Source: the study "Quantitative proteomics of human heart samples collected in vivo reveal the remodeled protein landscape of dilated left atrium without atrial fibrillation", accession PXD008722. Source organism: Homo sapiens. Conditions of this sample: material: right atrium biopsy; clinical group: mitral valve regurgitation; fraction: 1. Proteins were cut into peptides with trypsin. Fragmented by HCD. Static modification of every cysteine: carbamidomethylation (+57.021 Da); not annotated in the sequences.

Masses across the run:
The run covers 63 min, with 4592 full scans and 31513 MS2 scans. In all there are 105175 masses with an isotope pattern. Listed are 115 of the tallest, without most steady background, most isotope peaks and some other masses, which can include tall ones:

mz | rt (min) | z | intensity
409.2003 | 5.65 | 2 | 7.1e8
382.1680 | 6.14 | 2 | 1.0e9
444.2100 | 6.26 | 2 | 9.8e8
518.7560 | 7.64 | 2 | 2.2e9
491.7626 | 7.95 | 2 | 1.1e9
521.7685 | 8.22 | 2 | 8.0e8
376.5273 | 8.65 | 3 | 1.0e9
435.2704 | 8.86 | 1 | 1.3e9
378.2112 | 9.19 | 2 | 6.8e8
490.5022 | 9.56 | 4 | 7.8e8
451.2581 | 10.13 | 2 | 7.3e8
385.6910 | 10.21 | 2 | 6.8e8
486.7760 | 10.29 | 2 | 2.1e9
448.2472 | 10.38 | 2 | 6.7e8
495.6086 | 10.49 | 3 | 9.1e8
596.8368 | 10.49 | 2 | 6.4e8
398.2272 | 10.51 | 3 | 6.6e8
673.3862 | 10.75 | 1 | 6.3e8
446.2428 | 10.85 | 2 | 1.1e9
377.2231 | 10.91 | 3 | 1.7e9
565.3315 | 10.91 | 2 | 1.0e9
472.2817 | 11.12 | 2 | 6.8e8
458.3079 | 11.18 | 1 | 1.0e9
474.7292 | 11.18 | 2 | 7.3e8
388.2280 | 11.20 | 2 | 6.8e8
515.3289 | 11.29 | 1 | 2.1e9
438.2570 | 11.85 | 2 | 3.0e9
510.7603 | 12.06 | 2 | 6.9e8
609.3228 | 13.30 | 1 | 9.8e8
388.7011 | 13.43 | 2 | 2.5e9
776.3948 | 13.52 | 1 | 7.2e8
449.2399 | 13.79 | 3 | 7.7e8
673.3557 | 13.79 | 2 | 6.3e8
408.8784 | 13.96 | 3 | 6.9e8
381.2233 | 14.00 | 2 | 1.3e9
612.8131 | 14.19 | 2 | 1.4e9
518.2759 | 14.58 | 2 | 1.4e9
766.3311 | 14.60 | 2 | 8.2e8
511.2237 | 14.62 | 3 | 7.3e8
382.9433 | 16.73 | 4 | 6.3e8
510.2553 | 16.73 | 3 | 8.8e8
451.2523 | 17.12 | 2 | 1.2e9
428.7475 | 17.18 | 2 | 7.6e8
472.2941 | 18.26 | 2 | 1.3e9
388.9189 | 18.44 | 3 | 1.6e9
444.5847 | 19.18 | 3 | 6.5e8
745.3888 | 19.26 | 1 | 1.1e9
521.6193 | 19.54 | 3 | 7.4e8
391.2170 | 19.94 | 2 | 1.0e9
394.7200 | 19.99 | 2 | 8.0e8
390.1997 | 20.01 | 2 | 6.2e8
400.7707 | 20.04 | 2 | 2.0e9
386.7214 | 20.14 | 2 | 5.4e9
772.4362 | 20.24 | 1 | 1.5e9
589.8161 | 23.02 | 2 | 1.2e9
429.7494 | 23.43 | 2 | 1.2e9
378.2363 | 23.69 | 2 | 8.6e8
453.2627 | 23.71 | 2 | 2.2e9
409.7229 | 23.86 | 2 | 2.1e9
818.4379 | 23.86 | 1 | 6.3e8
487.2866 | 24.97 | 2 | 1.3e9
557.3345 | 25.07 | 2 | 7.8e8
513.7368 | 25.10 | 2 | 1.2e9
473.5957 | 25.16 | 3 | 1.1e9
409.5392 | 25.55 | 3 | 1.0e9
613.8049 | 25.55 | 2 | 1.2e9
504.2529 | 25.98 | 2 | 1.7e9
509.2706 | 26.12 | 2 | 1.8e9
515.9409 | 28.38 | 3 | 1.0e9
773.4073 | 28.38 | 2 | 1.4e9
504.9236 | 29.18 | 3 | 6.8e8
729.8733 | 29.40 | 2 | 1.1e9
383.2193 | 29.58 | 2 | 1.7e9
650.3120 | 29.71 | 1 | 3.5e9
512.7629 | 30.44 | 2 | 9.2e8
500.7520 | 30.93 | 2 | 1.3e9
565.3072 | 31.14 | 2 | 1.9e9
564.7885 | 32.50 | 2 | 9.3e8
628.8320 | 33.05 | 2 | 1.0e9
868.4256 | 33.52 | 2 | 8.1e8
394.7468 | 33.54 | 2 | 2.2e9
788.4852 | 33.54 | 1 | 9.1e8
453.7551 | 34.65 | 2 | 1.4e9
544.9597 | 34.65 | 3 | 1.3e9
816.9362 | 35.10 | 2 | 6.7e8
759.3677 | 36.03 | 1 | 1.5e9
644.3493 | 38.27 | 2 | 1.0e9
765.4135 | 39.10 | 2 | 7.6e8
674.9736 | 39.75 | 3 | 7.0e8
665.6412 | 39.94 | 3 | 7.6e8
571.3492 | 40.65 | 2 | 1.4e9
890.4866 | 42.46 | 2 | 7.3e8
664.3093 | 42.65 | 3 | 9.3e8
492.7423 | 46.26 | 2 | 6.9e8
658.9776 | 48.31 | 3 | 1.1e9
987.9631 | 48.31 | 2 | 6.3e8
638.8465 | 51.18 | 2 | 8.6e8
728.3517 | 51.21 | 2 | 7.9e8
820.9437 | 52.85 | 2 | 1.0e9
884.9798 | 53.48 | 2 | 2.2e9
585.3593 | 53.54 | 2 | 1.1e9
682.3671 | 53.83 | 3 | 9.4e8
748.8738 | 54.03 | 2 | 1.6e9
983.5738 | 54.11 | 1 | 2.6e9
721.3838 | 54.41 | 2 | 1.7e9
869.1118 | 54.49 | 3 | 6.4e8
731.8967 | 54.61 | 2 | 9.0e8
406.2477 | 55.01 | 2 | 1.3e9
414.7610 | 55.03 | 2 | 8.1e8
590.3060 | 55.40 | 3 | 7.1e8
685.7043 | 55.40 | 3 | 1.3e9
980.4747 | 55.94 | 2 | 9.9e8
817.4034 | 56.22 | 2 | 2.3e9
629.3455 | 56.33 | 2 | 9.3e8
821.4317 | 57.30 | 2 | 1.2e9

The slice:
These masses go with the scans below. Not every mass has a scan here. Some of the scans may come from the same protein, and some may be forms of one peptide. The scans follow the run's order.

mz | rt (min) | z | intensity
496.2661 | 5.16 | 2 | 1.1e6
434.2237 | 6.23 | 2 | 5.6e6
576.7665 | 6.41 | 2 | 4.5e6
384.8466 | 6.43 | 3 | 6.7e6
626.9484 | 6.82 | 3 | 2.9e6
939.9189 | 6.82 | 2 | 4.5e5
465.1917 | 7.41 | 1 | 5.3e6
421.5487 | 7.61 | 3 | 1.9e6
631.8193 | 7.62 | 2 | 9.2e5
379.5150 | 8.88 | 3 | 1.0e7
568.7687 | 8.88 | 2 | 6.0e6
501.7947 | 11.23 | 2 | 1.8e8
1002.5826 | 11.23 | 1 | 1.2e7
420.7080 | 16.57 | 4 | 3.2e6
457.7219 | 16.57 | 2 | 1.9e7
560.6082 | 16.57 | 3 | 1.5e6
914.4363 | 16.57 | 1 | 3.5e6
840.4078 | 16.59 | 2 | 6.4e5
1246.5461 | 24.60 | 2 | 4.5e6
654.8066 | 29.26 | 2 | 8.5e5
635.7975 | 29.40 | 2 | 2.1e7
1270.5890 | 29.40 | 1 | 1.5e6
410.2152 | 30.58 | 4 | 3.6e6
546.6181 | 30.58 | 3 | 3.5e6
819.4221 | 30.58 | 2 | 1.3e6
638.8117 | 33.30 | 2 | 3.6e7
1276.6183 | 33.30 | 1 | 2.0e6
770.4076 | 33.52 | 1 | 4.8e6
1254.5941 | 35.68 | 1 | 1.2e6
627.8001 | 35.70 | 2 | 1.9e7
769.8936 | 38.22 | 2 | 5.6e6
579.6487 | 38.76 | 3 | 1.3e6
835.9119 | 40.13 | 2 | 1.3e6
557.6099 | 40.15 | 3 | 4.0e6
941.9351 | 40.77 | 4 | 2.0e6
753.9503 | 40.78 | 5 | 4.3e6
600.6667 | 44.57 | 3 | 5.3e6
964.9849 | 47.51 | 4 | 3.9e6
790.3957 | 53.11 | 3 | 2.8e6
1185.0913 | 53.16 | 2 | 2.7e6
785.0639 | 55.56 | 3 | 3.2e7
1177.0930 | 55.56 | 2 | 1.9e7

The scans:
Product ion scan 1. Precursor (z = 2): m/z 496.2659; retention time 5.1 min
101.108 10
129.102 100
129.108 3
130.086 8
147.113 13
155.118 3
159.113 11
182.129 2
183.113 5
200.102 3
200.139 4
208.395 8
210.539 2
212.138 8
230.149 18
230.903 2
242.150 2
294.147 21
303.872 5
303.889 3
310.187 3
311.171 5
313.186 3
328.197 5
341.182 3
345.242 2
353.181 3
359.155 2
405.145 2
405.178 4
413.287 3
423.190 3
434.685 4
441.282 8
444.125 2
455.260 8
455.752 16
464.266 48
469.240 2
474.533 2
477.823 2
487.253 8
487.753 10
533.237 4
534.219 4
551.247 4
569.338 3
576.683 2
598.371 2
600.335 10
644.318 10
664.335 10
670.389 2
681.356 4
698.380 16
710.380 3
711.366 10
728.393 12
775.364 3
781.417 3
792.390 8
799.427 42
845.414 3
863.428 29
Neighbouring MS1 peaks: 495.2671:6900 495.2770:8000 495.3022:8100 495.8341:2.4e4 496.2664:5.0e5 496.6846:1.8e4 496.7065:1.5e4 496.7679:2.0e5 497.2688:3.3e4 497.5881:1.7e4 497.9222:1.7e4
Peptide call: KAQIQEM[+15.9949]K
Assignment confidence: almost certain, 99%
Protein: Coiled-coil domain-containing protein 25 (CCDC25, Q86WR0)
Peaks accounted for: y1 +K at 147.113, y2 +M[+15.9949] at 294.147, y3 +E at 423.190, y4 +Q at 551.247, y5 +I at 664.335, y6 +Q at 792.390, y7 +A at 863.428, b2 +KA at 200.139, b3 +Q at 328.197, b4 +I at 441.282, b5 +Q at 569.338, b6 +E at 698.380, b7 +M[+15.9949] at 845.414, y1-H2O at 129.102, y1-NH3 at 130.086, y2-CH4SO at 230.149, y3-H2O at 405.178, y4-H2O at 533.237, y4-NH3 at 534.219, y5-CH4SO at 600.335, y6-CH4SO at 728.393, y6-NH3 at 775.364, y7-CH4SO at 799.427, b2-H2O at 182.129, b2-NH3 at 183.113, b3-H2O at 310.187, b3-NH3 at 311.171, b4-H2O++ at 212.138, b6-NH3 at 681.356, b6-NH3++ at 341.182, b7-CH4SO at 781.417, a1 at 101.108, a4 at 413.287, a6 at 670.389, p-CH4SO++ at 464.266, p-H2O++ at 487.253, p-NH3++ at 487.753, int(AQI) at 313.186, int(QEM[+15.9949]) at 405.145

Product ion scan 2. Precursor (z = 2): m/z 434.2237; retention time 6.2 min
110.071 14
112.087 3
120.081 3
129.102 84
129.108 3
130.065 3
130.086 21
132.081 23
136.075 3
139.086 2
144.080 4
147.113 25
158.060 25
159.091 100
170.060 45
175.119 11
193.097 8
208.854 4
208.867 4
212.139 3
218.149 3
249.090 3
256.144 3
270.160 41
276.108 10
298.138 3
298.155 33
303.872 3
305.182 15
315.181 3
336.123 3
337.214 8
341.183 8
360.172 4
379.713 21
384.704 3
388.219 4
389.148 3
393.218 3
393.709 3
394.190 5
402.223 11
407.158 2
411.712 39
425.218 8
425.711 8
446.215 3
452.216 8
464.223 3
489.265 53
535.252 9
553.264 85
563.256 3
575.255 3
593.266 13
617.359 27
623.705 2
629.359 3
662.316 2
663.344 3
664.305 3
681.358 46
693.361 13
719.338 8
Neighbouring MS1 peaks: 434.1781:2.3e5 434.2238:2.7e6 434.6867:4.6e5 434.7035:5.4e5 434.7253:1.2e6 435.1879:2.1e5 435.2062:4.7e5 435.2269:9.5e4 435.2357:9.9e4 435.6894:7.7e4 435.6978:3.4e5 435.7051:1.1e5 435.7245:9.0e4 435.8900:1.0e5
Peptide call: WKTM[+15.9949]SAK
Assignment confidence: almost certain, 99%
Protein: High mobility group protein B1 (HMGB1, P09429) (or a close relative)
Peaks accounted for: y1 +K at 147.113, y2 +A at 218.149, y3 +S at 305.182, y4 +M[+15.9949] at 452.216, y5 +T at 553.264, y6 +K at 681.358, y6++ at 341.183, b2 +WK at 315.181, y1-H2O at 129.102, y1-NH3 at 130.086, y4-CH4SO at 388.219, y5-CH4SO at 489.265, y5-H2O at 535.252, y6-CH4SO at 617.359, y6-H2O at 663.344, b2-NH3 at 298.155, p-CH4SO++ at 402.223, p-H2O++ at 425.218, p-NH3++ at 425.711, int(TM[+15.9949]) at 249.090, int(TM[+15.9949]S) at 336.123, int(TM[+15.9949]SA) at 407.158, immonium W at 159.091

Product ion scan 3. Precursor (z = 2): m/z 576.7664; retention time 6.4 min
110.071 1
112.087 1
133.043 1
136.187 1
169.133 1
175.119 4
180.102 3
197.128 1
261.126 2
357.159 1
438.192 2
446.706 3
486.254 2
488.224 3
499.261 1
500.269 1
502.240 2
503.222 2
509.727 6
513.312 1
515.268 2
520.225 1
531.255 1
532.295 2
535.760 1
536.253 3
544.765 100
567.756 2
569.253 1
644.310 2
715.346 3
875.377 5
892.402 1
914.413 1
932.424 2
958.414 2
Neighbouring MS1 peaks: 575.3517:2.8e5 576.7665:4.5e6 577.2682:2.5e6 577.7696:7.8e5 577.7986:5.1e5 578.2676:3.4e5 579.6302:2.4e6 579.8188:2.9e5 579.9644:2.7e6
Peptide call: LM[+15.9949]CAESNRR
Assignment confidence: almost certain, 99%
Protein: Complement factor D (CFD, P00746)
Peaks accounted for: y1 +R at 175.119, y4 +SNR at 532.295, y7 +CAE at 892.402, y7++ at 446.706, y8++ +M[+15.9949] at 520.225, b2 +LM[+15.9949] at 261.126, y4-NH3 at 515.268, y5-NH3 at 644.310, y6-NH3 at 715.346, y7-NH3 at 875.377, y7-NH3++ at 438.192, y8-CH4SO++ at 488.224, b2-CH4SO at 197.128, b3-CH4SO at 357.159, b8-CH4SO at 914.413, p-CH4SO++ at 544.765, p-H2O++ at 567.756, immonium R-NH3 at 112.087, immonium C(cam) at 133.043

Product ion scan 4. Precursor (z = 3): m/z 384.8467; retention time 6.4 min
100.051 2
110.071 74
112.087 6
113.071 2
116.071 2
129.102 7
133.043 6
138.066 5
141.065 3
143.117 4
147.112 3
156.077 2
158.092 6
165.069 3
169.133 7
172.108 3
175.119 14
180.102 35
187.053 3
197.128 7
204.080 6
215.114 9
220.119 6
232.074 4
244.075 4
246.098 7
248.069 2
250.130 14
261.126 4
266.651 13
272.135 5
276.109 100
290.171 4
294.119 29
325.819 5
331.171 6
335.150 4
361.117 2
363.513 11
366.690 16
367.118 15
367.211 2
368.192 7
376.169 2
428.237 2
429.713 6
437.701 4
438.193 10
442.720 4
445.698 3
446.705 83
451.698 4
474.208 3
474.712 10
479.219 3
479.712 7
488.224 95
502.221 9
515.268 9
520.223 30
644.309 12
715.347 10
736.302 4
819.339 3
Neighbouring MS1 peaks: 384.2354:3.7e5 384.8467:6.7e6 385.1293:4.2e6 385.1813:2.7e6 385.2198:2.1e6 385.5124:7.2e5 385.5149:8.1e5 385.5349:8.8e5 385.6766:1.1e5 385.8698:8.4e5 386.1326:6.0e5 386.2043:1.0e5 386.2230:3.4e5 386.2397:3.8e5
The same neutral mass as scan 3, at another charge and at about the same time. The peaks in common include scan 3's b2, y1, y7++ and y8++.
Peptide call: LM[+15.9949]CAESNRR
Assignment confidence: almost certain, 99%
Protein: Complement factor D (CFD, P00746)
Peaks accounted for: y1 +R at 175.119, y4++ +SNR at 266.651, y5++ +E at 331.171, y6++ +A at 366.690, y7++ +C at 446.705, y8++ +M[+15.9949] at 520.223, b2 +LM[+15.9949] at 261.126, y1-NH3 at 158.092, y3-NH3 at 428.237, y4-NH3 at 515.268, y5-NH3 at 644.309, y6-NH3 at 715.347, y7-H2O++ at 437.701, y7-NH3++ at 438.193, y8-CH4SO++ at 488.224, b2-CH4SO at 197.128, p-CH4SO+++ at 363.513, int(CAE) at 361.117, immonium R-NH3 at 112.087, immonium C(cam) at 133.043

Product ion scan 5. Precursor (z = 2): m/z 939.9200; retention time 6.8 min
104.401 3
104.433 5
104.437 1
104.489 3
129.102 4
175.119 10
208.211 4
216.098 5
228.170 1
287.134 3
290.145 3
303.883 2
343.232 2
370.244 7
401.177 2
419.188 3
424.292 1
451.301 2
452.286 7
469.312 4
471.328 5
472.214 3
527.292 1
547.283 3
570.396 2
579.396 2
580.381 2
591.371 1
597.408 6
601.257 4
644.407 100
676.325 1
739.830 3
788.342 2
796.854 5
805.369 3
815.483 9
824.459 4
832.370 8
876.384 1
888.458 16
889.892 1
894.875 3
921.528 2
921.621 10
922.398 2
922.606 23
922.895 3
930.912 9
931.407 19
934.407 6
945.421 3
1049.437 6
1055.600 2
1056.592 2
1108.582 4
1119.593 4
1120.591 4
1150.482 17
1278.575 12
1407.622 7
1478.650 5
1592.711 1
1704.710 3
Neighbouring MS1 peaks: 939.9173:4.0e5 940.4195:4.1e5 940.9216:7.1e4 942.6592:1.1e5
Peptide call: TNANAEKTDEEEKEDR
Assignment confidence: almost certain, 99%
Protein: ATP-dependent RNA helicase DDX19B (DDX19B, Q9UMR2)
Peaks accounted for: y1 +R at 175.119, y2 +D at 290.145, y3 +E at 419.188, y4 +K at 547.283, y5 +E at 676.325, y6 +E at 805.369, y7 +E at 934.407, y8 +D at 1049.437, y9 +T at 1150.482, y10 +K at 1278.575, y11 +E at 1407.622, y12 +A at 1478.650, y12++ at 739.830, y13 +N at 1592.711, y13++ at 796.854, y14++ +A at 832.370, b2 +TN at 216.098, b3 +A at 287.134, b4 +N at 401.177, b5 +A at 472.214, b6 +E at 601.257, b9 +KTD at 945.421, b15 at 1704.710, y6-NH3 at 788.342, p-H2O++ at 930.912, p-NH3++ at 931.407

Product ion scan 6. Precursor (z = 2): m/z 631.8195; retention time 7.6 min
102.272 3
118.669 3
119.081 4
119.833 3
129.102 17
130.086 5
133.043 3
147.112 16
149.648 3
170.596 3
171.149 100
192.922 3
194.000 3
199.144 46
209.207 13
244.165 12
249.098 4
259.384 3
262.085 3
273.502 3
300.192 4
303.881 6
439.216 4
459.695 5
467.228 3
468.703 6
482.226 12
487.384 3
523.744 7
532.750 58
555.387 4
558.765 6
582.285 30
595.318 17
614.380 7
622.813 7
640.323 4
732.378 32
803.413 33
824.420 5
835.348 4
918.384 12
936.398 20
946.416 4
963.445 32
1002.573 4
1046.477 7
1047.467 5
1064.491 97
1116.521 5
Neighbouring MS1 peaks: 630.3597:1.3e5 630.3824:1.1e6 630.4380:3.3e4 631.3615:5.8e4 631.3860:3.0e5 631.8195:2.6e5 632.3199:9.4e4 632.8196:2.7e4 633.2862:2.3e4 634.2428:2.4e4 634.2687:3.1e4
Peptide call: VVTCAHRYEK
Assignment confidence: almost certain, 99%
Protein: Integrin alpha-6 (ITGA6, P23229)
Peaks accounted for: y1 +K at 147.112, y3 +YE at 439.216, y4 +R at 595.318, y5 +H at 732.378, y6 +A at 803.413, y7 +C at 963.445, y7++ at 482.226, y8 +T at 1064.491, y8++ at 532.750, y9++ +V at 582.285, b2 +VV at 199.144, b3 +T at 300.192, b7 at 824.420, b9 +YE at 1116.521, b9++ at 558.765, y1-H2O at 129.102, y1-NH3 at 130.086, y7-NH3 at 946.416, y8-H2O at 1046.477, y8-NH3 at 1047.467, y8-H2O++ at 523.744, a2 at 171.149, p-H2O++ at 622.813, int(TC) at 262.085, immonium C(cam) at 133.043

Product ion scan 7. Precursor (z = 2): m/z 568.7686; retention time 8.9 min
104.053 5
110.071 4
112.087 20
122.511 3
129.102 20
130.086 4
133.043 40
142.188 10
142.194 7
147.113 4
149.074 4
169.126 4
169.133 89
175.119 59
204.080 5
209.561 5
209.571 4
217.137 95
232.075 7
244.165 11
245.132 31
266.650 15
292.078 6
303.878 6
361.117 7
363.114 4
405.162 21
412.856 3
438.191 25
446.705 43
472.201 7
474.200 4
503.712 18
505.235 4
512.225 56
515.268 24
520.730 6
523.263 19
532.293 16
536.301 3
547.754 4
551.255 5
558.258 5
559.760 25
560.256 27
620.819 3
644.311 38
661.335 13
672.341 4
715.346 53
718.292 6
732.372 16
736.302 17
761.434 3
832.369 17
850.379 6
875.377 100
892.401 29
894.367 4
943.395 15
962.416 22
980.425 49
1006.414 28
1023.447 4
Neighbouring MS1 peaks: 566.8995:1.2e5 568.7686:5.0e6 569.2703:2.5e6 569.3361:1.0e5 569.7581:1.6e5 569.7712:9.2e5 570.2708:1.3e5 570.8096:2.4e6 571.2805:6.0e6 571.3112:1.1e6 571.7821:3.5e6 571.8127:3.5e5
Against scan 3, this peptide measures about 16.00 Da lighter. Recurring here: that scan's y1, y4, y7 and y7++. Shifted by that mass, divided by the ion's charge: scan 3's b2 to 245.132, y8++ to 512.225.
Peptide call: LMCAESNRR
Assignment confidence: almost certain, 99%
Protein: Complement factor D (CFD, P00746)
Peaks accounted for: y1 +R at 175.119, y4 +SNR at 532.293, y4++ at 266.650, y5 +E at 661.335, y6 +A at 732.372, y7 +C at 892.401, y7++ at 446.705, y8 +M at 1023.447, y8++ at 512.225, b2 +LM at 245.132, b3 +C at 405.162, b8 at 962.416, y4-NH3 at 515.268, y5-NH3 at 644.311, y6-NH3 at 715.346, y7-NH3 at 875.377, y7-NH3++ at 438.191, y8-NH3 at 1006.414, y8-NH3++ at 503.712, a2 at 217.137, p-H2O++ at 559.760, p-NH3++ at 560.256, int(CA-CO) at 204.080, int(CA) at 232.075, int(MC) at 292.078, int(CAE) at 361.117, int(MCA) at 363.114, immonium M at 104.053, immonium R-NH3 at 112.087, immonium C(cam) at 133.043

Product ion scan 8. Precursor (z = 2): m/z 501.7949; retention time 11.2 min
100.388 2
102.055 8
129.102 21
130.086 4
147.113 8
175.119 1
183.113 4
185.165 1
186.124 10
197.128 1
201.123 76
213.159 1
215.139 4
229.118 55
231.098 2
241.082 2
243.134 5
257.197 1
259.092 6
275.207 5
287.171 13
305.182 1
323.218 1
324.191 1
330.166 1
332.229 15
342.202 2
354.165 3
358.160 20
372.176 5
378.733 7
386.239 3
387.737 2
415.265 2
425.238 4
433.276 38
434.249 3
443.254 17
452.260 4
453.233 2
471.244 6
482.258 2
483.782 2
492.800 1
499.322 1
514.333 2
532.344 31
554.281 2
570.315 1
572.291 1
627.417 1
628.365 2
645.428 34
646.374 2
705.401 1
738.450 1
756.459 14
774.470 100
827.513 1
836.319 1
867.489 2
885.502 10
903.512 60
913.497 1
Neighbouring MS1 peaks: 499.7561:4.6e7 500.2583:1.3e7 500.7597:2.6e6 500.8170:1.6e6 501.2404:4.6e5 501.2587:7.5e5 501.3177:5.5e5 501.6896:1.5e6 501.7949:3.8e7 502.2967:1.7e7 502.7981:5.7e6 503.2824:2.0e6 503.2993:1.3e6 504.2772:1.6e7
Peptide call: VEELVTGKK
Assignment confidence: almost certain, 99%
Protein: Ankyrin repeat domain-containing protein 1 (ANKRD1, Q15327)
Peaks accounted for: y1 +K at 147.113, y2 +K at 275.207, y3 +G at 332.229, y4 +T at 433.276, y5 +V at 532.344, y6 +L at 645.428, y6++ at 323.218, y7 +E at 774.470, y7++ at 387.737, y8 +E at 903.512, y8++ at 452.260, b2 +VE at 229.118, b3 +E at 358.160, b4 +L at 471.244, b5 +V at 570.315, y1-H2O at 129.102, y1-NH3 at 130.086, y2-H2O at 257.197, y4-H2O at 415.265, y5-H2O at 514.333, y6-H2O at 627.417, y7-H2O at 756.459, y7-H2O++ at 378.733, y8-H2O at 885.502, y8-H2O++ at 443.254, b4-H2O at 453.233, a2 at 201.123, a3 at 330.166, int(LV-CO) at 185.165, int(GK) at 186.124, int(LV) at 213.159, int(EL-CO) at 215.139, int(EE-CO) at 231.098, int(EE-H2O) at 241.082, int(EL) at 243.134, int(EE) at 259.092, int(TGK) at 287.171, int(ELV-H2O) at 324.191, int(ELV) at 342.202, int(EEL-H2O) at 354.165, int(EEL) at 372.176, int(VTGK) at 386.239, immonium E at 102.055

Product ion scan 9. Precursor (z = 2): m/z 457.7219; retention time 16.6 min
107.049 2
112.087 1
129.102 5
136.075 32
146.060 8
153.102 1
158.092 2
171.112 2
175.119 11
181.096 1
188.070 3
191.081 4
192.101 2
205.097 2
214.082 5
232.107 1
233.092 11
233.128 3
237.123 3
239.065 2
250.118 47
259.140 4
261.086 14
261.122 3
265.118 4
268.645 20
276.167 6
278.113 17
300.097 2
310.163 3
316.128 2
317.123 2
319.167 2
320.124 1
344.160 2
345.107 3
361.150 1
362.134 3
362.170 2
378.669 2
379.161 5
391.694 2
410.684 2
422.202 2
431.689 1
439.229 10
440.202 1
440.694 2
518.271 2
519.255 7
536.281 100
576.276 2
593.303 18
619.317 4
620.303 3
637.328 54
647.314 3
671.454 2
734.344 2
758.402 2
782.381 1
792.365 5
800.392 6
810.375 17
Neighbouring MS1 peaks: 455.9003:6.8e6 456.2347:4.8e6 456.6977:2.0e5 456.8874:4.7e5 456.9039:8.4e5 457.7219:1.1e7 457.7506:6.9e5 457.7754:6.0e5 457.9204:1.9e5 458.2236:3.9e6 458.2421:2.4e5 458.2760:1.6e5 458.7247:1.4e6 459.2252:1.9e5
Peptide call: NYTPYTR
Assignment confidence: almost certain, 99%
Protein: Myocardial zonula adherens protein (MYZAP, P0CAP1)
Peaks accounted for: y1 +R at 175.119, y2 +T at 276.167, y3 +Y at 439.229, y4 +P at 536.281, y4++ at 268.645, y5 +T at 637.328, y5++ at 319.167, y6 +Y at 800.392, b2 +NY at 278.113, b3 +T at 379.161, y1-NH3 at 158.092, y2-NH3 at 259.140, y3-NH3 at 422.202, y4-H2O at 518.271, y4-NH3 at 519.255, y5-H2O at 619.317, y5-NH3 at 620.303, y5-H2O++ at 310.163, y6-H2O at 782.381, y6-H2O++ at 391.694, b2-NH3 at 261.086, b3-H2O at 361.150, b3-NH3 at 362.134, a2 at 250.118, int(PY-CO) at 233.128, int(YT-CO) at 237.123, int(PY) at 261.122, int(YT) at 265.118, int(YTP-H2O) at 344.160, int(YTP) at 362.170, immonium R-NH3 at 112.087, immonium Y at 136.075

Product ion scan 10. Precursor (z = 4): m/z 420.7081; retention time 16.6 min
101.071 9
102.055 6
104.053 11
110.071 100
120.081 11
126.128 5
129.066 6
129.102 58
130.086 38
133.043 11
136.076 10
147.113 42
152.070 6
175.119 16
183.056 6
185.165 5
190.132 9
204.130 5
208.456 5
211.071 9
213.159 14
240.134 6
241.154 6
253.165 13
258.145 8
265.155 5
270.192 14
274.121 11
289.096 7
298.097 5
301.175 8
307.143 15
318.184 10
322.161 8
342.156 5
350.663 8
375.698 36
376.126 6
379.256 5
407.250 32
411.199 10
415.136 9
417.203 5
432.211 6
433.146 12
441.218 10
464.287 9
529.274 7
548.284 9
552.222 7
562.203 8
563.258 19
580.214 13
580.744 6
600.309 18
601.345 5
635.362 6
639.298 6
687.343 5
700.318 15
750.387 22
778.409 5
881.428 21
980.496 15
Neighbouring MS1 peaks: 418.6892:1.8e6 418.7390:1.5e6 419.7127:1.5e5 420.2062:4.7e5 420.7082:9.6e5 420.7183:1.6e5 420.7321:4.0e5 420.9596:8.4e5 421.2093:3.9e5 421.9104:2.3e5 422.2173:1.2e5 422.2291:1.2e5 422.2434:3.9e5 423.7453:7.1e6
Peptide call: IRHLDDMVHCQQK
Assignment confidence: almost certain, 99%
Protein: Myocardial zonula adherens protein (MYZAP, P0CAP1)
Peaks accounted for: y1 +K at 147.113, y4 +CQQ at 563.258, y5 +H at 700.318, y5++ at 350.663, y9++ at 580.744, b2 +IR at 270.192, b3 +H at 407.250, b3++ at 204.130, b5 +LD at 635.362, b5++ at 318.184, b6 +D at 750.387, b6++ at 375.698, b7 +M at 881.428, b7++ at 441.218, b8 +V at 980.496, b10++ +HC at 639.298, y1-H2O at 129.102, y1-NH3 at 130.086, y2-NH3 at 258.145, b2-NH3 at 253.165, b7-H2O++ at 432.211, a3 at 379.256, int(CQ) at 289.096, int(HC) at 298.097, immonium Q at 101.071, immonium M at 104.053, immonium H at 110.071, immonium C(cam) at 133.043

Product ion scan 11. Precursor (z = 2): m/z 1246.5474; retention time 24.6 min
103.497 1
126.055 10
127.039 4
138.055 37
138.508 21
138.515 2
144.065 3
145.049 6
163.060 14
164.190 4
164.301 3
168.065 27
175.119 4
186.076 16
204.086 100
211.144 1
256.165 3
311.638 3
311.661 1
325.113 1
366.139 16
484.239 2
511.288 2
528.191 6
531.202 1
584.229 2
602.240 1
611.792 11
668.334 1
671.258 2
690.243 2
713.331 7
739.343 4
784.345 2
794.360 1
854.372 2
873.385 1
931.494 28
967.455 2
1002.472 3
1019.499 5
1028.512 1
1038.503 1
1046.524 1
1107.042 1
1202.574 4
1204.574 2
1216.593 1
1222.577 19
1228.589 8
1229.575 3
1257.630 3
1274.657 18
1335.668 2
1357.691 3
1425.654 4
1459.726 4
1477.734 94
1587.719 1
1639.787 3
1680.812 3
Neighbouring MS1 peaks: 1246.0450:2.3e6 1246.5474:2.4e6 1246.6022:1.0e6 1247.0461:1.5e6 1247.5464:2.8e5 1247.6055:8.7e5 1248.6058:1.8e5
Peptide call: not identified

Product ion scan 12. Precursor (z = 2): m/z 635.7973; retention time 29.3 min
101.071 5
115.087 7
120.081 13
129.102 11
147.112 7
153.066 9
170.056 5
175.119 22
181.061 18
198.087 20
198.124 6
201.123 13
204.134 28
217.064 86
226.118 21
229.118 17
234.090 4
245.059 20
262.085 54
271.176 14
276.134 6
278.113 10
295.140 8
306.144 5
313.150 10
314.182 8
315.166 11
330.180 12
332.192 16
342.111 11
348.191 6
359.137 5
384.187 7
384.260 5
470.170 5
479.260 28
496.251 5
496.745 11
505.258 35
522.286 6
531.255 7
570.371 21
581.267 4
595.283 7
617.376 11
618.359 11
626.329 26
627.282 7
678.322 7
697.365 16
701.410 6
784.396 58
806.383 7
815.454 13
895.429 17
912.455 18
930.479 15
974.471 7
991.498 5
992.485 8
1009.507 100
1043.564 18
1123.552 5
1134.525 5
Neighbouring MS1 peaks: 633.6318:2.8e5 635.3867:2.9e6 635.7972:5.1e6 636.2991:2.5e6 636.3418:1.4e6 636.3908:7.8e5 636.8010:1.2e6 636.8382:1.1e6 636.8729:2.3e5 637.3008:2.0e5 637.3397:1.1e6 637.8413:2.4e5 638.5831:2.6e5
Peptide call: M[+15.9949]NPQSAFFQGK
Assignment confidence: almost certain, 99%
Protein: Sterol carrier protein 2 (SCP2, P22307)
Peaks accounted for: y1 +K at 147.112, y2 +G at 204.134, y3 +Q at 332.192, y4 +F at 479.260, y5 +F at 626.329, y6 +A at 697.365, y7 +S at 784.396, y8 +Q at 912.455, y9 +P at 1009.507, y9++ at 505.258, y10 +N at 1123.552, b2 +M[+15.9949]N at 262.085, b3 +P at 359.137, y1-H2O at 129.102, y3-H2O at 314.182, y3-NH3 at 315.166, y7-NH3++ at 384.187, y8-NH3 at 895.429, y9-H2O at 991.498, y9-NH3 at 992.485, y9-H2O++ at 496.251, y9-NH3++ at 496.745, b2-CH4SO at 198.087, b2-NH3 at 245.059, b3-CH4SO at 295.140, b3-NH3 at 342.111, b4-NH3 at 470.170, b6-CH4SO at 581.267, a2 at 234.090, p-NH3++ at 627.282, int(PQ-CO) at 198.124, int(PQ) at 226.118, int(FQ) at 276.134, int(SAF) at 306.144, int(PQS) at 313.150, int(PQSAF) at 531.255, int(PQSAFF) at 678.322, immonium Q at 101.071, immonium F at 120.081

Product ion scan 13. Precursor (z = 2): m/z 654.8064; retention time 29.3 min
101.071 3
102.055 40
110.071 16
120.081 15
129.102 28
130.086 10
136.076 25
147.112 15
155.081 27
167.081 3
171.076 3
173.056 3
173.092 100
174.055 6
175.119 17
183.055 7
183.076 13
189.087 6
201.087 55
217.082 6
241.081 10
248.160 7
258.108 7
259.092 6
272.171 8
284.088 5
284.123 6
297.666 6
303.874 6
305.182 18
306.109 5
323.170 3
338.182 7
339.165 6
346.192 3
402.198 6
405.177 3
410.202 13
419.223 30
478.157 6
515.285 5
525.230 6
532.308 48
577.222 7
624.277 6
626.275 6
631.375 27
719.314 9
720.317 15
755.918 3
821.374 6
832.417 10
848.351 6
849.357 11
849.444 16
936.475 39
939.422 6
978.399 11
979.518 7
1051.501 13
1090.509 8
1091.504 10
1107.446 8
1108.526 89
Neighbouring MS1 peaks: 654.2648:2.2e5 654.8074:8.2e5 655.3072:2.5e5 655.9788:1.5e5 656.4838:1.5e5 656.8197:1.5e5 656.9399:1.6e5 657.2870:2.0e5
Peptide call: AEGDSW[+31.9898]VLNGTK
Assignment confidence: highly likely, 90%
Protein: Short-chain specific acyl-CoA dehydrogenase, mitochondrial (ACADS, P16219)
Peaks accounted for: y1 +K at 147.112, y2 +T at 248.160, y3 +G at 305.182, y4 +N at 419.223, y5 +L at 532.308, y6 +V at 631.375, y7 +W[+31.9898] at 849.444, y8 +S at 936.475, y9 +D at 1051.501, y10 +G at 1108.526, b2 +AE at 201.087, b3 +G at 258.108, y1-H2O at 129.102, y1-NH3 at 130.086, y4-NH3 at 402.198, y5-NH3 at 515.285, y7-NH3 at 832.417, y10-H2O at 1090.509, y10-NH3 at 1091.504, b2-H2O at 183.076, a2 at 173.092, int(GD) at 173.056, int(SW[+31.9898]) at 306.109, int(SW[+31.9898]V) at 405.177, int(GDSW[+31.9898]) at 478.157, immonium E at 102.055

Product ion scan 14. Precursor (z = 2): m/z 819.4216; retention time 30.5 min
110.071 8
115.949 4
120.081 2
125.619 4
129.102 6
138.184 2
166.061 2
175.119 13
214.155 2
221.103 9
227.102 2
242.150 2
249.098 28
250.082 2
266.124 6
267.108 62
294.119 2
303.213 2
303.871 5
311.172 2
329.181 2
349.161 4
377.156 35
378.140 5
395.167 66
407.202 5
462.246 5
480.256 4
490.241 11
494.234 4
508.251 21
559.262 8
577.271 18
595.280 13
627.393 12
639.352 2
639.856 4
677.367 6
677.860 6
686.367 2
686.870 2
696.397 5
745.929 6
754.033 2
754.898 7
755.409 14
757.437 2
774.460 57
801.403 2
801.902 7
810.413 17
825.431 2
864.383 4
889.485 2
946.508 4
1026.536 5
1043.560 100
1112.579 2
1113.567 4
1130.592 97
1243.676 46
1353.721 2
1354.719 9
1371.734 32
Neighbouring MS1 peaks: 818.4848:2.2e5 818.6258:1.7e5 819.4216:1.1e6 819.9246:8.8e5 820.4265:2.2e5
Peptide call: EHQISPGDFPNLKR
Assignment confidence: almost certain, 99%
Protein: EH domain-containing protein 3 (EHD3, Q9NZN3)
Peaks accounted for: y1 +R at 175.119, y2 +K at 303.213, y5 +PNL at 627.393, y6 +F at 774.460, y7 +D at 889.485, y8 +G at 946.508, y9 +P at 1043.560, y10 +S at 1130.592, y11 +I at 1243.676, y12 +Q at 1371.734, y12++ at 686.367, y13++ +H at 754.898, b2 +EH at 267.108, b3 +Q at 395.167, b4 +I at 508.251, b5 +S at 595.280, b8 +PGD at 864.383, y6-NH3 at 757.437, y9-NH3 at 1026.536, y10-H2O at 1112.579, y10-NH3 at 1113.567, y12-H2O at 1353.721, y12-NH3 at 1354.719, y12-H2O++ at 677.367, y12-NH3++ at 677.860, b2-H2O at 249.098, b3-H2O at 377.156, b3-NH3 at 378.140, b4-H2O at 490.241, b5-H2O at 577.271, a4 at 480.256, p-H2O++ at 810.413, int(QI-CO) at 214.155, int(QI) at 242.150, int(HQ) at 266.124, int(QIS-H2O) at 311.172, int(QIS) at 329.181, immonium H at 110.071, immonium F at 120.081, y12++ 13C at 686.870

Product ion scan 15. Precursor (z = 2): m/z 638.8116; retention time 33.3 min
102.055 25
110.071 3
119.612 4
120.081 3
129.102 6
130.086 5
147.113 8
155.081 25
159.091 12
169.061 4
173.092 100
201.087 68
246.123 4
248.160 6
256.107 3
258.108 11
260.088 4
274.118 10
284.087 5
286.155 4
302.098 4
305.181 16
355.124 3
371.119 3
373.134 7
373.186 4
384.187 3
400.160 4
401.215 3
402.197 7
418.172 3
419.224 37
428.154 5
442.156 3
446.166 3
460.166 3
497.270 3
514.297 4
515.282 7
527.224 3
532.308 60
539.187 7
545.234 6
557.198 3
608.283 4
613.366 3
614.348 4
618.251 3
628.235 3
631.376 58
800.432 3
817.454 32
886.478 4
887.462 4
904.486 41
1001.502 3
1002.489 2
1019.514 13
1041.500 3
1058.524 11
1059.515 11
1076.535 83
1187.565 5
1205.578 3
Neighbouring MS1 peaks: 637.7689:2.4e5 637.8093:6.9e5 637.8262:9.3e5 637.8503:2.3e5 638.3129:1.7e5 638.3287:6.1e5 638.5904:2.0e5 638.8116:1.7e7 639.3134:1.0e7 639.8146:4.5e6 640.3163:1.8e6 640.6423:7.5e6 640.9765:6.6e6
Relative to scan 13, this peptide measures about 31.99 Da lighter. The peaks in common include that scan's b2, b3, y1, y2, y3, y4, y5 and y6. Shifted by that mass: that scan's y7 to 817.454, y8 to 904.486, y9 to 1019.514, y10 to 1076.535.
Peptide call: AEGDSWVLNGTK
Assignment confidence: almost certain, 99%
Protein: Short-chain specific acyl-CoA dehydrogenase, mitochondrial (ACADS, P16219)
Peaks accounted for: y1 +K at 147.113, y2 +T at 248.160, y3 +G at 305.181, y4 +N at 419.224, y5 +L at 532.308, y6 +V at 631.376, y7 +W at 817.454, y8 +S at 904.486, y9 +D at 1019.514, y10 +G at 1076.535, y11 +E at 1205.578, b2 +AE at 201.087, b3 +G at 258.108, b4 +D at 373.134, b5 +S at 460.166, y1-H2O at 129.102, y1-NH3 at 130.086, y4-H2O at 401.215, y4-NH3 at 402.197, y5-H2O at 514.297, y5-NH3 at 515.282, y6-H2O at 613.366, y6-NH3 at 614.348, y7-NH3 at 800.432, y8-H2O at 886.478, y8-NH3 at 887.462, y9-H2O at 1001.502, y9-NH3 at 1002.489, y10-H2O at 1058.524, y10-NH3 at 1059.515, y11-H2O at 1187.565, b4-H2O at 355.124, b5-H2O at 442.156, b6-H2O at 628.235, a2 at 173.092, int(SW-CO) at 246.123, int(SW-H2O) at 256.107, int(GDS) at 260.088, int(SW) at 274.118, int(EGD-H2O) at 284.087, int(WV) at 286.155, int(EGD) at 302.098, int(SWV) at 373.186, int(GDSW) at 446.166, immonium E at 102.055, immonium W at 159.091

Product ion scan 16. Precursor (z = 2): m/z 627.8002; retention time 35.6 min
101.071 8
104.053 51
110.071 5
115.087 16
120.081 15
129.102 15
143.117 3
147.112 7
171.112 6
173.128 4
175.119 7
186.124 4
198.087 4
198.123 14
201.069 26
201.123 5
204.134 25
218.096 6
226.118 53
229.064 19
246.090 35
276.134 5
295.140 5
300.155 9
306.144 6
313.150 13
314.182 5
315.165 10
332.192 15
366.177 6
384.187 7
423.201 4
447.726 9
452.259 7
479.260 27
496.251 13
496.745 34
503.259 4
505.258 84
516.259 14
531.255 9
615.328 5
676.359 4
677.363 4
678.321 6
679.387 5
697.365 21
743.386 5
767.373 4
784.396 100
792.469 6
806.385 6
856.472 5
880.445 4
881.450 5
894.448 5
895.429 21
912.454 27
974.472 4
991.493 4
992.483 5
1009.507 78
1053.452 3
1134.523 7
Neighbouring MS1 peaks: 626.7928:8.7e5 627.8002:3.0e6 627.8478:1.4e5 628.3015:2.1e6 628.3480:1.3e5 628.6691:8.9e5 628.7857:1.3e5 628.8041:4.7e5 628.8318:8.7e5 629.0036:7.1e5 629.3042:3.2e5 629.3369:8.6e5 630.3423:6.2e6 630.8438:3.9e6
Compared with scan 12, the neutral mass is about 15.99 Da lighter. The peaks in common include that scan's y2, y3, y4, y6, y7, y8, y9 and y9++. Moved by the same mass: scan 12's b2 to 246.090.
Peptide call: MNPQSAFFQGK
Assignment confidence: almost certain, 99%
Protein: Sterol carrier protein 2 (SCP2, P22307)
Peaks accounted for: y1 +K at 147.112, y2 +G at 204.134, y3 +Q at 332.192, y4 +F at 479.260, y6 +AF at 697.365, y7 +S at 784.396, y8 +Q at 912.454, y9 +P at 1009.507, y9++ at 505.258, b2 +MN at 246.090, y1-H2O at 129.102, y2-H2O at 186.124, y3-H2O at 314.182, y3-NH3 at 315.165, y7-NH3 at 767.373, y7-NH3++ at 384.187, y8-H2O at 894.448, y8-NH3 at 895.429, y8-H2O++ at 447.726, y9-H2O at 991.493, y9-NH3 at 992.483, y9-H2O++ at 496.251, y9-NH3++ at 496.745, b2-NH3 at 229.064, a2 at 218.096, int(PQ-CO) at 198.123, int(PQ) at 226.118, int(FQ) at 276.134, int(PQS-H2O) at 295.140, int(SAF) at 306.144, int(PQS) at 313.150, int(FFQ) at 423.201, int(PQSAF) at 531.255, int(PQSAFF) at 678.321, immonium Q at 101.071, immonium M at 104.053, immonium F at 120.081

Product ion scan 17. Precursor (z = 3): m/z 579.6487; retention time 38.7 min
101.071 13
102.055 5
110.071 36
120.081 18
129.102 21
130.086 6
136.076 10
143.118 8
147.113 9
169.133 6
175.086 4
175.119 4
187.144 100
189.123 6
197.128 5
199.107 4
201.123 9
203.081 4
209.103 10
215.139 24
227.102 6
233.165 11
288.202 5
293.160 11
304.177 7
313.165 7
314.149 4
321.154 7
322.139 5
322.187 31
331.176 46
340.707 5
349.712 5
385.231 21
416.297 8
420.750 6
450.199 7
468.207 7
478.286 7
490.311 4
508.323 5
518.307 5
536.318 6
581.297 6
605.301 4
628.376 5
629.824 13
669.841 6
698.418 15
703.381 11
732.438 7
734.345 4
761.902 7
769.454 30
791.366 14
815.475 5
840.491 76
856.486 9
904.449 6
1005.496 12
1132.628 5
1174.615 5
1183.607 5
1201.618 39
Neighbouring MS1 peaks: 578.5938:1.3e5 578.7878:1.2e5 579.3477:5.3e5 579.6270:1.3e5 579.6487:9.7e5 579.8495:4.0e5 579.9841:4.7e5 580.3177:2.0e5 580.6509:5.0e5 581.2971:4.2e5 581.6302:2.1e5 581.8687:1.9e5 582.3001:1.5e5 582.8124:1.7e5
Peptide call: TLLAHPVTLGEQQW[+15.9949]K
Assignment confidence: more likely than not, 75%
Protein: Ankyrin repeat domain-containing protein 1 (ANKRD1, Q15327), if the peptide is right
Peaks accounted for: y1 +K at 147.113, y4 +QQW[+15.9949] at 605.301, y5 +E at 734.345, y6 +G at 791.366, y7 +L at 904.449, y8 +T at 1005.496, y10 +PV at 1201.618, y11++ +H at 669.841, y13++ +LA at 761.902, b2 +TL at 215.139, b5 +LAH at 536.318, b7 +PV at 732.438, b11 at 1132.628, y1-H2O at 129.102, y1-NH3 at 130.086, y2-H2O at 331.176, y10-H2O at 1183.607, b2-H2O at 197.128, b5-H2O at 518.307, b8-H2O at 815.475, a2 at 187.144, a5 at 508.323, int(LAH) at 322.187, immonium Q at 101.071, immonium E at 102.055, immonium H at 110.071

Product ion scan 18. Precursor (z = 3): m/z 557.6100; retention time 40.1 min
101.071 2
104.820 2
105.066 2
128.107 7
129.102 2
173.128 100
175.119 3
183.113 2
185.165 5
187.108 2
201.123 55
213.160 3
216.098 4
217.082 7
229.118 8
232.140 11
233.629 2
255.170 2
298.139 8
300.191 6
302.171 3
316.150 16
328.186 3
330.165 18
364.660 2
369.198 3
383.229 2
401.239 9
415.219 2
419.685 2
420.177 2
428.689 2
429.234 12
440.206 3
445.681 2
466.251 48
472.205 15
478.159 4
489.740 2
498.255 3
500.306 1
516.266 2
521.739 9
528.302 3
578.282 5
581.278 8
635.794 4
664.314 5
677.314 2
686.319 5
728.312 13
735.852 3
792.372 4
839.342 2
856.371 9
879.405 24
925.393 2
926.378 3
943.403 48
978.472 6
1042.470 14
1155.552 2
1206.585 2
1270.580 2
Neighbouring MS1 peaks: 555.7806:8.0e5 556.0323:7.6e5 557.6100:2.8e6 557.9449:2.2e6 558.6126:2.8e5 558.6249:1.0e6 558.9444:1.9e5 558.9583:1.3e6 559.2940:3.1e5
Peptide call: SIVTDLVSQM[+15.9949]DPHGR
Assignment confidence: almost certain, 99%
Protein: Dynamin-like GTPase OPA1, mitochondrial (OPA1, O60313)
Peaks accounted for: y1 +R at 175.119, y2 +G at 232.140, y3 +H at 369.198, y4 +P at 466.251, y4++ at 233.629, y5 +D at 581.278, y6 +M[+15.9949] at 728.312, y6++ at 364.660, y7 +Q at 856.371, y7++ at 428.689, y8 +S at 943.403, y8++ at 472.205, y9 +V at 1042.470, y9++ at 521.739, y10 +L at 1155.552, y10++ at 578.282, y11 +D at 1270.580, y11++ at 635.794, y12++ +T at 686.319, y13++ +V at 735.852, b2 +SI at 201.123, b3 +V at 300.191, b4 +T at 401.239, b5 +D at 516.266, y6-CH4SO at 664.314, y7-CH4SO at 792.372, y7-NH3 at 839.342, y7-H2O++ at 419.685, y7-NH3++ at 420.177, y8-CH4SO at 879.405, y8-H2O at 925.393, y8-NH3 at 926.378, y8-CH4SO++ at 440.206, y9-CH4SO at 978.472, y9-CH4SO++ at 489.740, y11-CH4SO at 1206.585, y12-H2O++ at 677.314, b2-H2O at 183.113, b4-H2O at 383.229, b5-H2O at 498.255, a2 at 173.128, int(IV-CO) at 185.165, int(VS) at 187.108, int(IV) at 213.160, int(SQ) at 216.098, int(TD) at 217.082, int(DL) at 229.118, int(VTD-H2O) at 298.139, int(VTD) at 316.150, int(DLV) at 328.186, int(TDL) at 330.165, int(DLVS) at 415.219, int(IVTD) at 429.234, int(SQM[+15.9949]D) at 478.159, immonium Q at 101.071

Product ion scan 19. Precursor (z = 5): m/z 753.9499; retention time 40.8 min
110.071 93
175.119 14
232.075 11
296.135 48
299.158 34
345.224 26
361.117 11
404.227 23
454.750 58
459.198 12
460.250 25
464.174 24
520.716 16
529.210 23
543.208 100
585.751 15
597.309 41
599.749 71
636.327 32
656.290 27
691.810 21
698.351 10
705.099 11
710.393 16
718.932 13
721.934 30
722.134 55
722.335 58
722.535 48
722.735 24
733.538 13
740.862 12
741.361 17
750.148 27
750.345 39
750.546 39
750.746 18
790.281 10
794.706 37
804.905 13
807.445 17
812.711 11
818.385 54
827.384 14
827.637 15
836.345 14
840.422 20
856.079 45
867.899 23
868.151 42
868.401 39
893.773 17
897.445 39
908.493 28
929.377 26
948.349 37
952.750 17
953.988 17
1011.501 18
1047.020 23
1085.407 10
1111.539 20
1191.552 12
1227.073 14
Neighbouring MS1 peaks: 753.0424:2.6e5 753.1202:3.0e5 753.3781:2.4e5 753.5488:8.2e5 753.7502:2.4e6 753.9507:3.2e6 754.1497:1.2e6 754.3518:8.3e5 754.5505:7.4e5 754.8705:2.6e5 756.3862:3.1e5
Peptide call: TGHYECAEHLIACEADLNAKDREGDTPLHDAVR with an M+2 precursor
Assignment confidence: almost certain, 99%
Protein: Ankyrin repeat domain-containing protein 1 (ANKRD1, Q15327)
Peaks accounted for: y1 +R at 175.119, y3 +AV at 345.224, y4 +D at 460.250, y5 +H at 597.309, y5++ at 299.158, y6 +L at 710.393, y7 +P at 807.445, y7++ at 404.227, y8 +T at 908.493, y8++ at 454.750, y13++ at 740.862, y14++ +K at 804.905, y15++ +A at 840.422, y16++ +N at 897.445, y17++ +L at 953.988, y17+++ at 636.327, y18++ +D at 1011.501, y19++ +A at 1047.020, y19+++ at 698.351, y20++ +E at 1111.539, y20+++ at 741.361, y21++ +C at 1191.552, y21+++ at 794.706, y22++ +A at 1227.073, y22+++ at 818.385, y23+++ +I at 856.079, y24+++ +L at 893.773, y31^5 at 721.934, b3 +TGH at 296.135, b4 +Y at 459.198, b8 at 948.349, b9 +H at 1085.407, b9++ at 543.208, b10++ +L at 599.749, b11++ +I at 656.290, b12++ +A at 691.810, b14++ +CE at 836.345, b16++ +AD at 929.377, b25+++ at 952.750, p-NH3^5 at 750.148, int(CA) at 232.075, int(ECA) at 361.117, immonium H at 110.071, y31^5 13C at 722.134, y31^5 13C2 at 722.335, y31^5 13C3 at 722.535, p-NH3^5 13C at 750.345, p-NH3^5 13C2 at 750.546, p-NH3^5 13C3 at 750.746

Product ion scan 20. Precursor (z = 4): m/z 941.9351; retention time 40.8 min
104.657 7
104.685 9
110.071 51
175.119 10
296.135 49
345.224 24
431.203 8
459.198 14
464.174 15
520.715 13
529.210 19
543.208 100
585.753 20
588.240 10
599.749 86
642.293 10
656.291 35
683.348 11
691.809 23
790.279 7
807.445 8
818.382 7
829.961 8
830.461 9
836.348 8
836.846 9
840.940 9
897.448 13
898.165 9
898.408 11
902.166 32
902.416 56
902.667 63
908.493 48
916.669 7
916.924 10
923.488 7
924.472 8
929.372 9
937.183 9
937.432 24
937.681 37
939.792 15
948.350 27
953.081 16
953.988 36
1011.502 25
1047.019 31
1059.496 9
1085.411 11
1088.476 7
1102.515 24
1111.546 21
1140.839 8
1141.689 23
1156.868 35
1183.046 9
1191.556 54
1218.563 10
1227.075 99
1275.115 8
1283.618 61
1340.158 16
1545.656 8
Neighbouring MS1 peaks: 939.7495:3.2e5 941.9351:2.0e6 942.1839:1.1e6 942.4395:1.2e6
Peptide call: TGHYECAEHLIACEADLNAKDREGDTPLHDAVR with an M+1 precursor
Assignment confidence: almost certain, 99%
Protein: Ankyrin repeat domain-containing protein 1 (ANKRD1, Q15327)
Peaks accounted for: y1 +R at 175.119, y3 +AV at 345.224, y7 at 807.445, y8 +T at 908.493, y12++ at 683.348, y16++ at 897.448, y17++ +L at 953.988, y18++ +D at 1011.502, y19++ +A at 1047.019, y20++ +E at 1111.546, y21++ +C at 1191.556, y22++ +A at 1227.075, y22+++ at 818.382, y23++ +I at 1283.618, y24++ +L at 1340.158, y28+++ at 1059.496, y29+++ +E at 1102.515, y30+++ +Y at 1156.868, y31++++ +H at 902.166, b3 +TGH at 296.135, b4 +Y at 459.198, b5 +E at 588.240, b8 +CAE at 948.350, b9 +H at 1085.411, b9++ at 543.208, b10++ +L at 599.749, b11++ +I at 656.291, b12++ +A at 691.809, b14++ +CE at 836.348, b16++ +AD at 929.372, y21-NH3++ at 1183.046, y22-NH3++ at 1218.563, y23-NH3++ at 1275.115, a4 at 431.203, p-H2O++++ at 937.183, p-NH3++++ at 937.432, immonium H at 110.071, b14++ 13C at 836.846, y31++++ 13C at 902.416, y31++++ 13C2 at 902.667, p-NH3++++ 13C at 937.681

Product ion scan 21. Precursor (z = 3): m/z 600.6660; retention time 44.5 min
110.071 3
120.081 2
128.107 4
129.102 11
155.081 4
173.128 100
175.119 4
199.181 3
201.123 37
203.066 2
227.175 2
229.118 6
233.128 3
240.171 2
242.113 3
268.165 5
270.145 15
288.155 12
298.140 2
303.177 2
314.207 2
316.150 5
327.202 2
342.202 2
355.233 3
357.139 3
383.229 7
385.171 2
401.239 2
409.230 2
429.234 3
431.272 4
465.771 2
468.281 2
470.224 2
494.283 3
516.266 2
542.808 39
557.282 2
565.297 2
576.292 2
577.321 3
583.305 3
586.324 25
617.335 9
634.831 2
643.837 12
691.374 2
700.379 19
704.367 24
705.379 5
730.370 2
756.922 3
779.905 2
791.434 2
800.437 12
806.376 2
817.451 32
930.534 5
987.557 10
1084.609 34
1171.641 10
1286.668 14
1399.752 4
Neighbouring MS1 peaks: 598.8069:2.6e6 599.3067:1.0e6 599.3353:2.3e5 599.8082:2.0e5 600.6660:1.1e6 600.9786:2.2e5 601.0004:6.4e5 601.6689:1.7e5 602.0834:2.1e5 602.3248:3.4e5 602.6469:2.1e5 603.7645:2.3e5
Peptide call: SISIVDTPGILSGEKQR
Assignment confidence: more likely than not, 75%
Peaks accounted for: y1 +R at 175.119, y2 +Q at 303.177, y3 +K at 431.272, y5 +GE at 617.335, y6 +S at 704.367, y7 +L at 817.451, y7++ at 409.230, y8 +I at 930.534, y8++ at 465.771, y9 +G at 987.557, y9++ at 494.283, y10 +P at 1084.609, y10++ at 542.808, y13 +VDT at 1399.752, y13++ at 700.379, y14++ +I at 756.922, y15++ +S at 800.437, b2 +SI at 201.123, b3 +S at 288.155, b4 +I at 401.239, y13-H2O++ at 691.374, y15-H2O++ at 791.434, b3-H2O at 270.145, b4-H2O at 383.229, a2 at 173.128, int(PG) at 155.081, int(IL-CO) at 199.181, int(IL) at 227.175, int(PGI) at 268.165, int(VDT-H2O) at 298.140, int(ISI) at 314.207, int(VDT) at 316.150, int(IVDT) at 429.234, int(PGILS) at 468.281

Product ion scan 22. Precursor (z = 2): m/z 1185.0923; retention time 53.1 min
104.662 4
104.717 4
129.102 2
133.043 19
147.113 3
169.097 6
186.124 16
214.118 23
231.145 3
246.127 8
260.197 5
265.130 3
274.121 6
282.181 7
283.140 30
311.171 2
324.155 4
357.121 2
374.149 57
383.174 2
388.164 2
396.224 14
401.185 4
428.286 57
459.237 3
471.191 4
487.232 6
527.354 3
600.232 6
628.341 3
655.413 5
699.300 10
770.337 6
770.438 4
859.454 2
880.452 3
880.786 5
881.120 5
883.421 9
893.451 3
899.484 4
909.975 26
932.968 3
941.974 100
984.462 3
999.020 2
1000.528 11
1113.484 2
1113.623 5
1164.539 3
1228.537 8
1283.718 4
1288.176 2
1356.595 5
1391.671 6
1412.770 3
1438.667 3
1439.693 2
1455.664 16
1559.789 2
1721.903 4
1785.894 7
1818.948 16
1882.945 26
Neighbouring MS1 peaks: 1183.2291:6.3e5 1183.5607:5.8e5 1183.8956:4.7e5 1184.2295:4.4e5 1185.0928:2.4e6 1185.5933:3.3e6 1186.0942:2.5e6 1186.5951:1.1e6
Peptide call: NVCLPPEM[+15.9949]EVALTEDQVPALK
Assignment confidence: almost certain, 99%
Protein: Microtubule-associated protein 4 (MAP4, P27816)
Peaks accounted for: y1 +K at 147.113, y2 +L at 260.197, y4 +PA at 428.286, y5 +V at 527.354, y6 +Q at 655.413, y7 +D at 770.438, y8 +E at 899.484, y9 +T at 1000.528, y10 +L at 1113.623, y12 +VA at 1283.718, y13 +E at 1412.770, y14 +M[+15.9949] at 1559.789, y16 +PE at 1785.894, y16++ at 893.451, y17 +P at 1882.945, y17++ at 941.974, b2 +NV at 214.118, b3 +C at 374.149, b4 +L at 487.232, y1-H2O at 129.102, y16-CH4SO at 1721.903, y17-CH4SO at 1818.948, y17-CH4SO++ at 909.975, y17-H2O++ at 932.968, b3-NH3 at 357.121, a2 at 186.124, a4 at 459.237, int(PA) at 169.097, int(CL-CO) at 246.127, int(CL) at 274.121, int(PAL) at 282.181, int(PPE) at 324.155, int(QVPA) at 396.224, int(PPEM[+15.9949]) at 471.191, int(PPEM[+15.9949]E) at 600.232, int(PPEM[+15.9949]EV) at 699.300, immonium C(cam) at 133.043

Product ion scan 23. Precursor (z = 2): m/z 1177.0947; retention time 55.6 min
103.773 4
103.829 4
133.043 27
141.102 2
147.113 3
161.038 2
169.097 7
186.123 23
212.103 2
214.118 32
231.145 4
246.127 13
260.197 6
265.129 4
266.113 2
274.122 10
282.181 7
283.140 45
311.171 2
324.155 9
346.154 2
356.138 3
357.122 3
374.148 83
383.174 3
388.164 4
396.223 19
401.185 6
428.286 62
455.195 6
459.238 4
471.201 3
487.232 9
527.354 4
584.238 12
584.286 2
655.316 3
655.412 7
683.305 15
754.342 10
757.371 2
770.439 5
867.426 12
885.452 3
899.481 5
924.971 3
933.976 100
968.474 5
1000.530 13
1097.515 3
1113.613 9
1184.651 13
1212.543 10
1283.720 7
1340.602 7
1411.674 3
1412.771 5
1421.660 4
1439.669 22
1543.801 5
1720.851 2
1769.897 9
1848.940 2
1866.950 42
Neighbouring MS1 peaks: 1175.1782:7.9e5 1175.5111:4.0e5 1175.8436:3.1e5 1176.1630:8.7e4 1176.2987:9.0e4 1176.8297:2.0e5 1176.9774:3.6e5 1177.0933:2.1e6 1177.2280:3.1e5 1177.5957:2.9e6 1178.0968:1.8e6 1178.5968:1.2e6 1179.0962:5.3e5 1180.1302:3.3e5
Against scan 22, this peptide measures about 16.00 Da lighter. Shared peaks include that scan's y5, y6, y7, y8, y9, y10, y12 and y13. Moved by the same mass, divided by the ion's charge: scan 22's y14 to 1543.801, y16 to 1769.897, y16++ to 885.452, y17 to 1866.950, y17++ to 933.976.
Peptide call: NVCLPPEMEVALTEDQVPALK
Assignment confidence: almost certain, 99%
Protein: Microtubule-associated protein 4 (MAP4, P27816)
Peaks accounted for: y1 +K at 147.113, y2 +L at 260.197, y4 +PA at 428.286, y5 +V at 527.354, y6 +Q at 655.412, y7 +D at 770.439, y8 +E at 899.481, y9 +T at 1000.530, y10 +L at 1113.613, y11 +A at 1184.651, y12 +V at 1283.720, y13 +E at 1412.771, y14 +M at 1543.801, y16 +PE at 1769.897, y16++ at 885.452, y17 +P at 1866.950, y17++ at 933.976, b2 +NV at 214.118, b3 +C at 374.148, b4 +L at 487.232, b5 +P at 584.286, y17-H2O at 1848.940, y17-H2O++ at 924.971, b3-H2O at 356.138, b3-NH3 at 357.122, a2 at 186.123, a3 at 346.154, a4 at 459.238, int(PA-CO) at 141.102, int(PA) at 169.097, int(CL-CO) at 246.127, int(CL) at 274.122, int(PAL) at 282.181, int(PPE) at 324.155, int(QVPA) at 396.223, int(PPEM) at 455.195, int(PPEME) at 584.238, int(PPEMEV) at 683.305, immonium C(cam) at 133.043

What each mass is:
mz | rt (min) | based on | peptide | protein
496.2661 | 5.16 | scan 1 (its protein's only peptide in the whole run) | KAQIQEM[+15.9949]K | CCDC25 (rests on one peptide)
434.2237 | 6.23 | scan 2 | WKTM[+15.9949]SAK | HMGB1 (or a close relative)
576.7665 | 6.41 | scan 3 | LM[+15.9949]CAESNRR | CFD
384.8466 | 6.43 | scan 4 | LM[+15.9949]CAESNRR | CFD
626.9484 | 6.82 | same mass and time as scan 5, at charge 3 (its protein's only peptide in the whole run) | TNANAEKTDEEEKEDR | DDX19B (rests on one peptide)
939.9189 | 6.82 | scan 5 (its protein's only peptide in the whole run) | TNANAEKTDEEEKEDR | DDX19B (rests on one peptide)
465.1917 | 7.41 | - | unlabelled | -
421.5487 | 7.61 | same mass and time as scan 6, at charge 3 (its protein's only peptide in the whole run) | VVTCAHRYEK | ITGA6 (rests on one peptide)
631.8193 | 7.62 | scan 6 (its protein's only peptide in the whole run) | VVTCAHRYEK | ITGA6 (rests on one peptide)
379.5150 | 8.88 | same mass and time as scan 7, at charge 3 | LMCAESNRR | CFD
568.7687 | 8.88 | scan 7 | LMCAESNRR | CFD
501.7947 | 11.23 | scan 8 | VEELVTGKK | ANKRD1
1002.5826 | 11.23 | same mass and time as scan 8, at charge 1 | VEELVTGKK | ANKRD1
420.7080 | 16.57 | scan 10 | IRHLDDMVHCQQK | MYZAP
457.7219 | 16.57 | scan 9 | NYTPYTR | MYZAP
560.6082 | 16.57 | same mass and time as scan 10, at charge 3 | IRHLDDMVHCQQK | MYZAP
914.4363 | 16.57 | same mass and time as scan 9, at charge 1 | NYTPYTR | MYZAP
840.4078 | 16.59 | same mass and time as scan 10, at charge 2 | IRHLDDMVHCQQK | MYZAP
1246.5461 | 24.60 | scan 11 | unlabelled | -
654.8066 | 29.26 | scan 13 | AEGDSW[+31.9898]VLNGTK | ACADS
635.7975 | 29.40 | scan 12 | M[+15.9949]NPQSAFFQGK | SCP2
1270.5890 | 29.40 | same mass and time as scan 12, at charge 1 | M[+15.9949]NPQSAFFQGK | SCP2
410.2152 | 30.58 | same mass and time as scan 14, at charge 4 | EHQISPGDFPNLKR | EHD3
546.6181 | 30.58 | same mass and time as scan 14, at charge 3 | EHQISPGDFPNLKR | EHD3
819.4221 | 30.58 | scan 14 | EHQISPGDFPNLKR | EHD3
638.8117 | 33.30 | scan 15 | AEGDSWVLNGTK | ACADS
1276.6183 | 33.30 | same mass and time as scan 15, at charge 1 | AEGDSWVLNGTK | ACADS
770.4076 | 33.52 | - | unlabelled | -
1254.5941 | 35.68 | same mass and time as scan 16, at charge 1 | MNPQSAFFQGK | SCP2
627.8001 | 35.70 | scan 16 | MNPQSAFFQGK | SCP2
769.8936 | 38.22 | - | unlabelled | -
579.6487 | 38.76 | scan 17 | TLLAHPVTLGEQQW[+15.9949]K (uncertain) | ANKRD1, if the peptide is right
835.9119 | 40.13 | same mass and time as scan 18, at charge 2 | SIVTDLVSQM[+15.9949]DPHGR | OPA1
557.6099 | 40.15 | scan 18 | SIVTDLVSQM[+15.9949]DPHGR | OPA1
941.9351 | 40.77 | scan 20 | TGHYECAEHLIACEADLNAKDREGDTPLHDAVR with an M+1 precursor | ANKRD1
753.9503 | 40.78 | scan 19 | TGHYECAEHLIACEADLNAKDREGDTPLHDAVR with an M+2 precursor | ANKRD1
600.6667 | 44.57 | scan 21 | SISIVDTPGILSGEKQR (uncertain) | -
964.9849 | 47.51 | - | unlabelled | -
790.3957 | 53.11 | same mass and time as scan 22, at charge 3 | NVCLPPEM[+15.9949]EVALTEDQVPALK | MAP4
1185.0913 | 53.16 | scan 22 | NVCLPPEM[+15.9949]EVALTEDQVPALK | MAP4
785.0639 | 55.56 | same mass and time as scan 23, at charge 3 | NVCLPPEMEVALTEDQVPALK | MAP4
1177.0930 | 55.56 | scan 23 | NVCLPPEMEVALTEDQVPALK | MAP4

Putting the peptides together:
- Scans 8, 19 and 20: 2 peptides of Ankyrin repeat domain-containing protein 1 (ANKRD1, Q15327). These scans cover residues 6-14 and 229-261 of its 319 residues. Scan 17 may belong here too.
- Scans 9 and 10: 2 peptides of Myocardial zonula adherens protein (MYZAP, P0CAP1). These scans cover residues 353-365 and 449-455 of its 466 residues.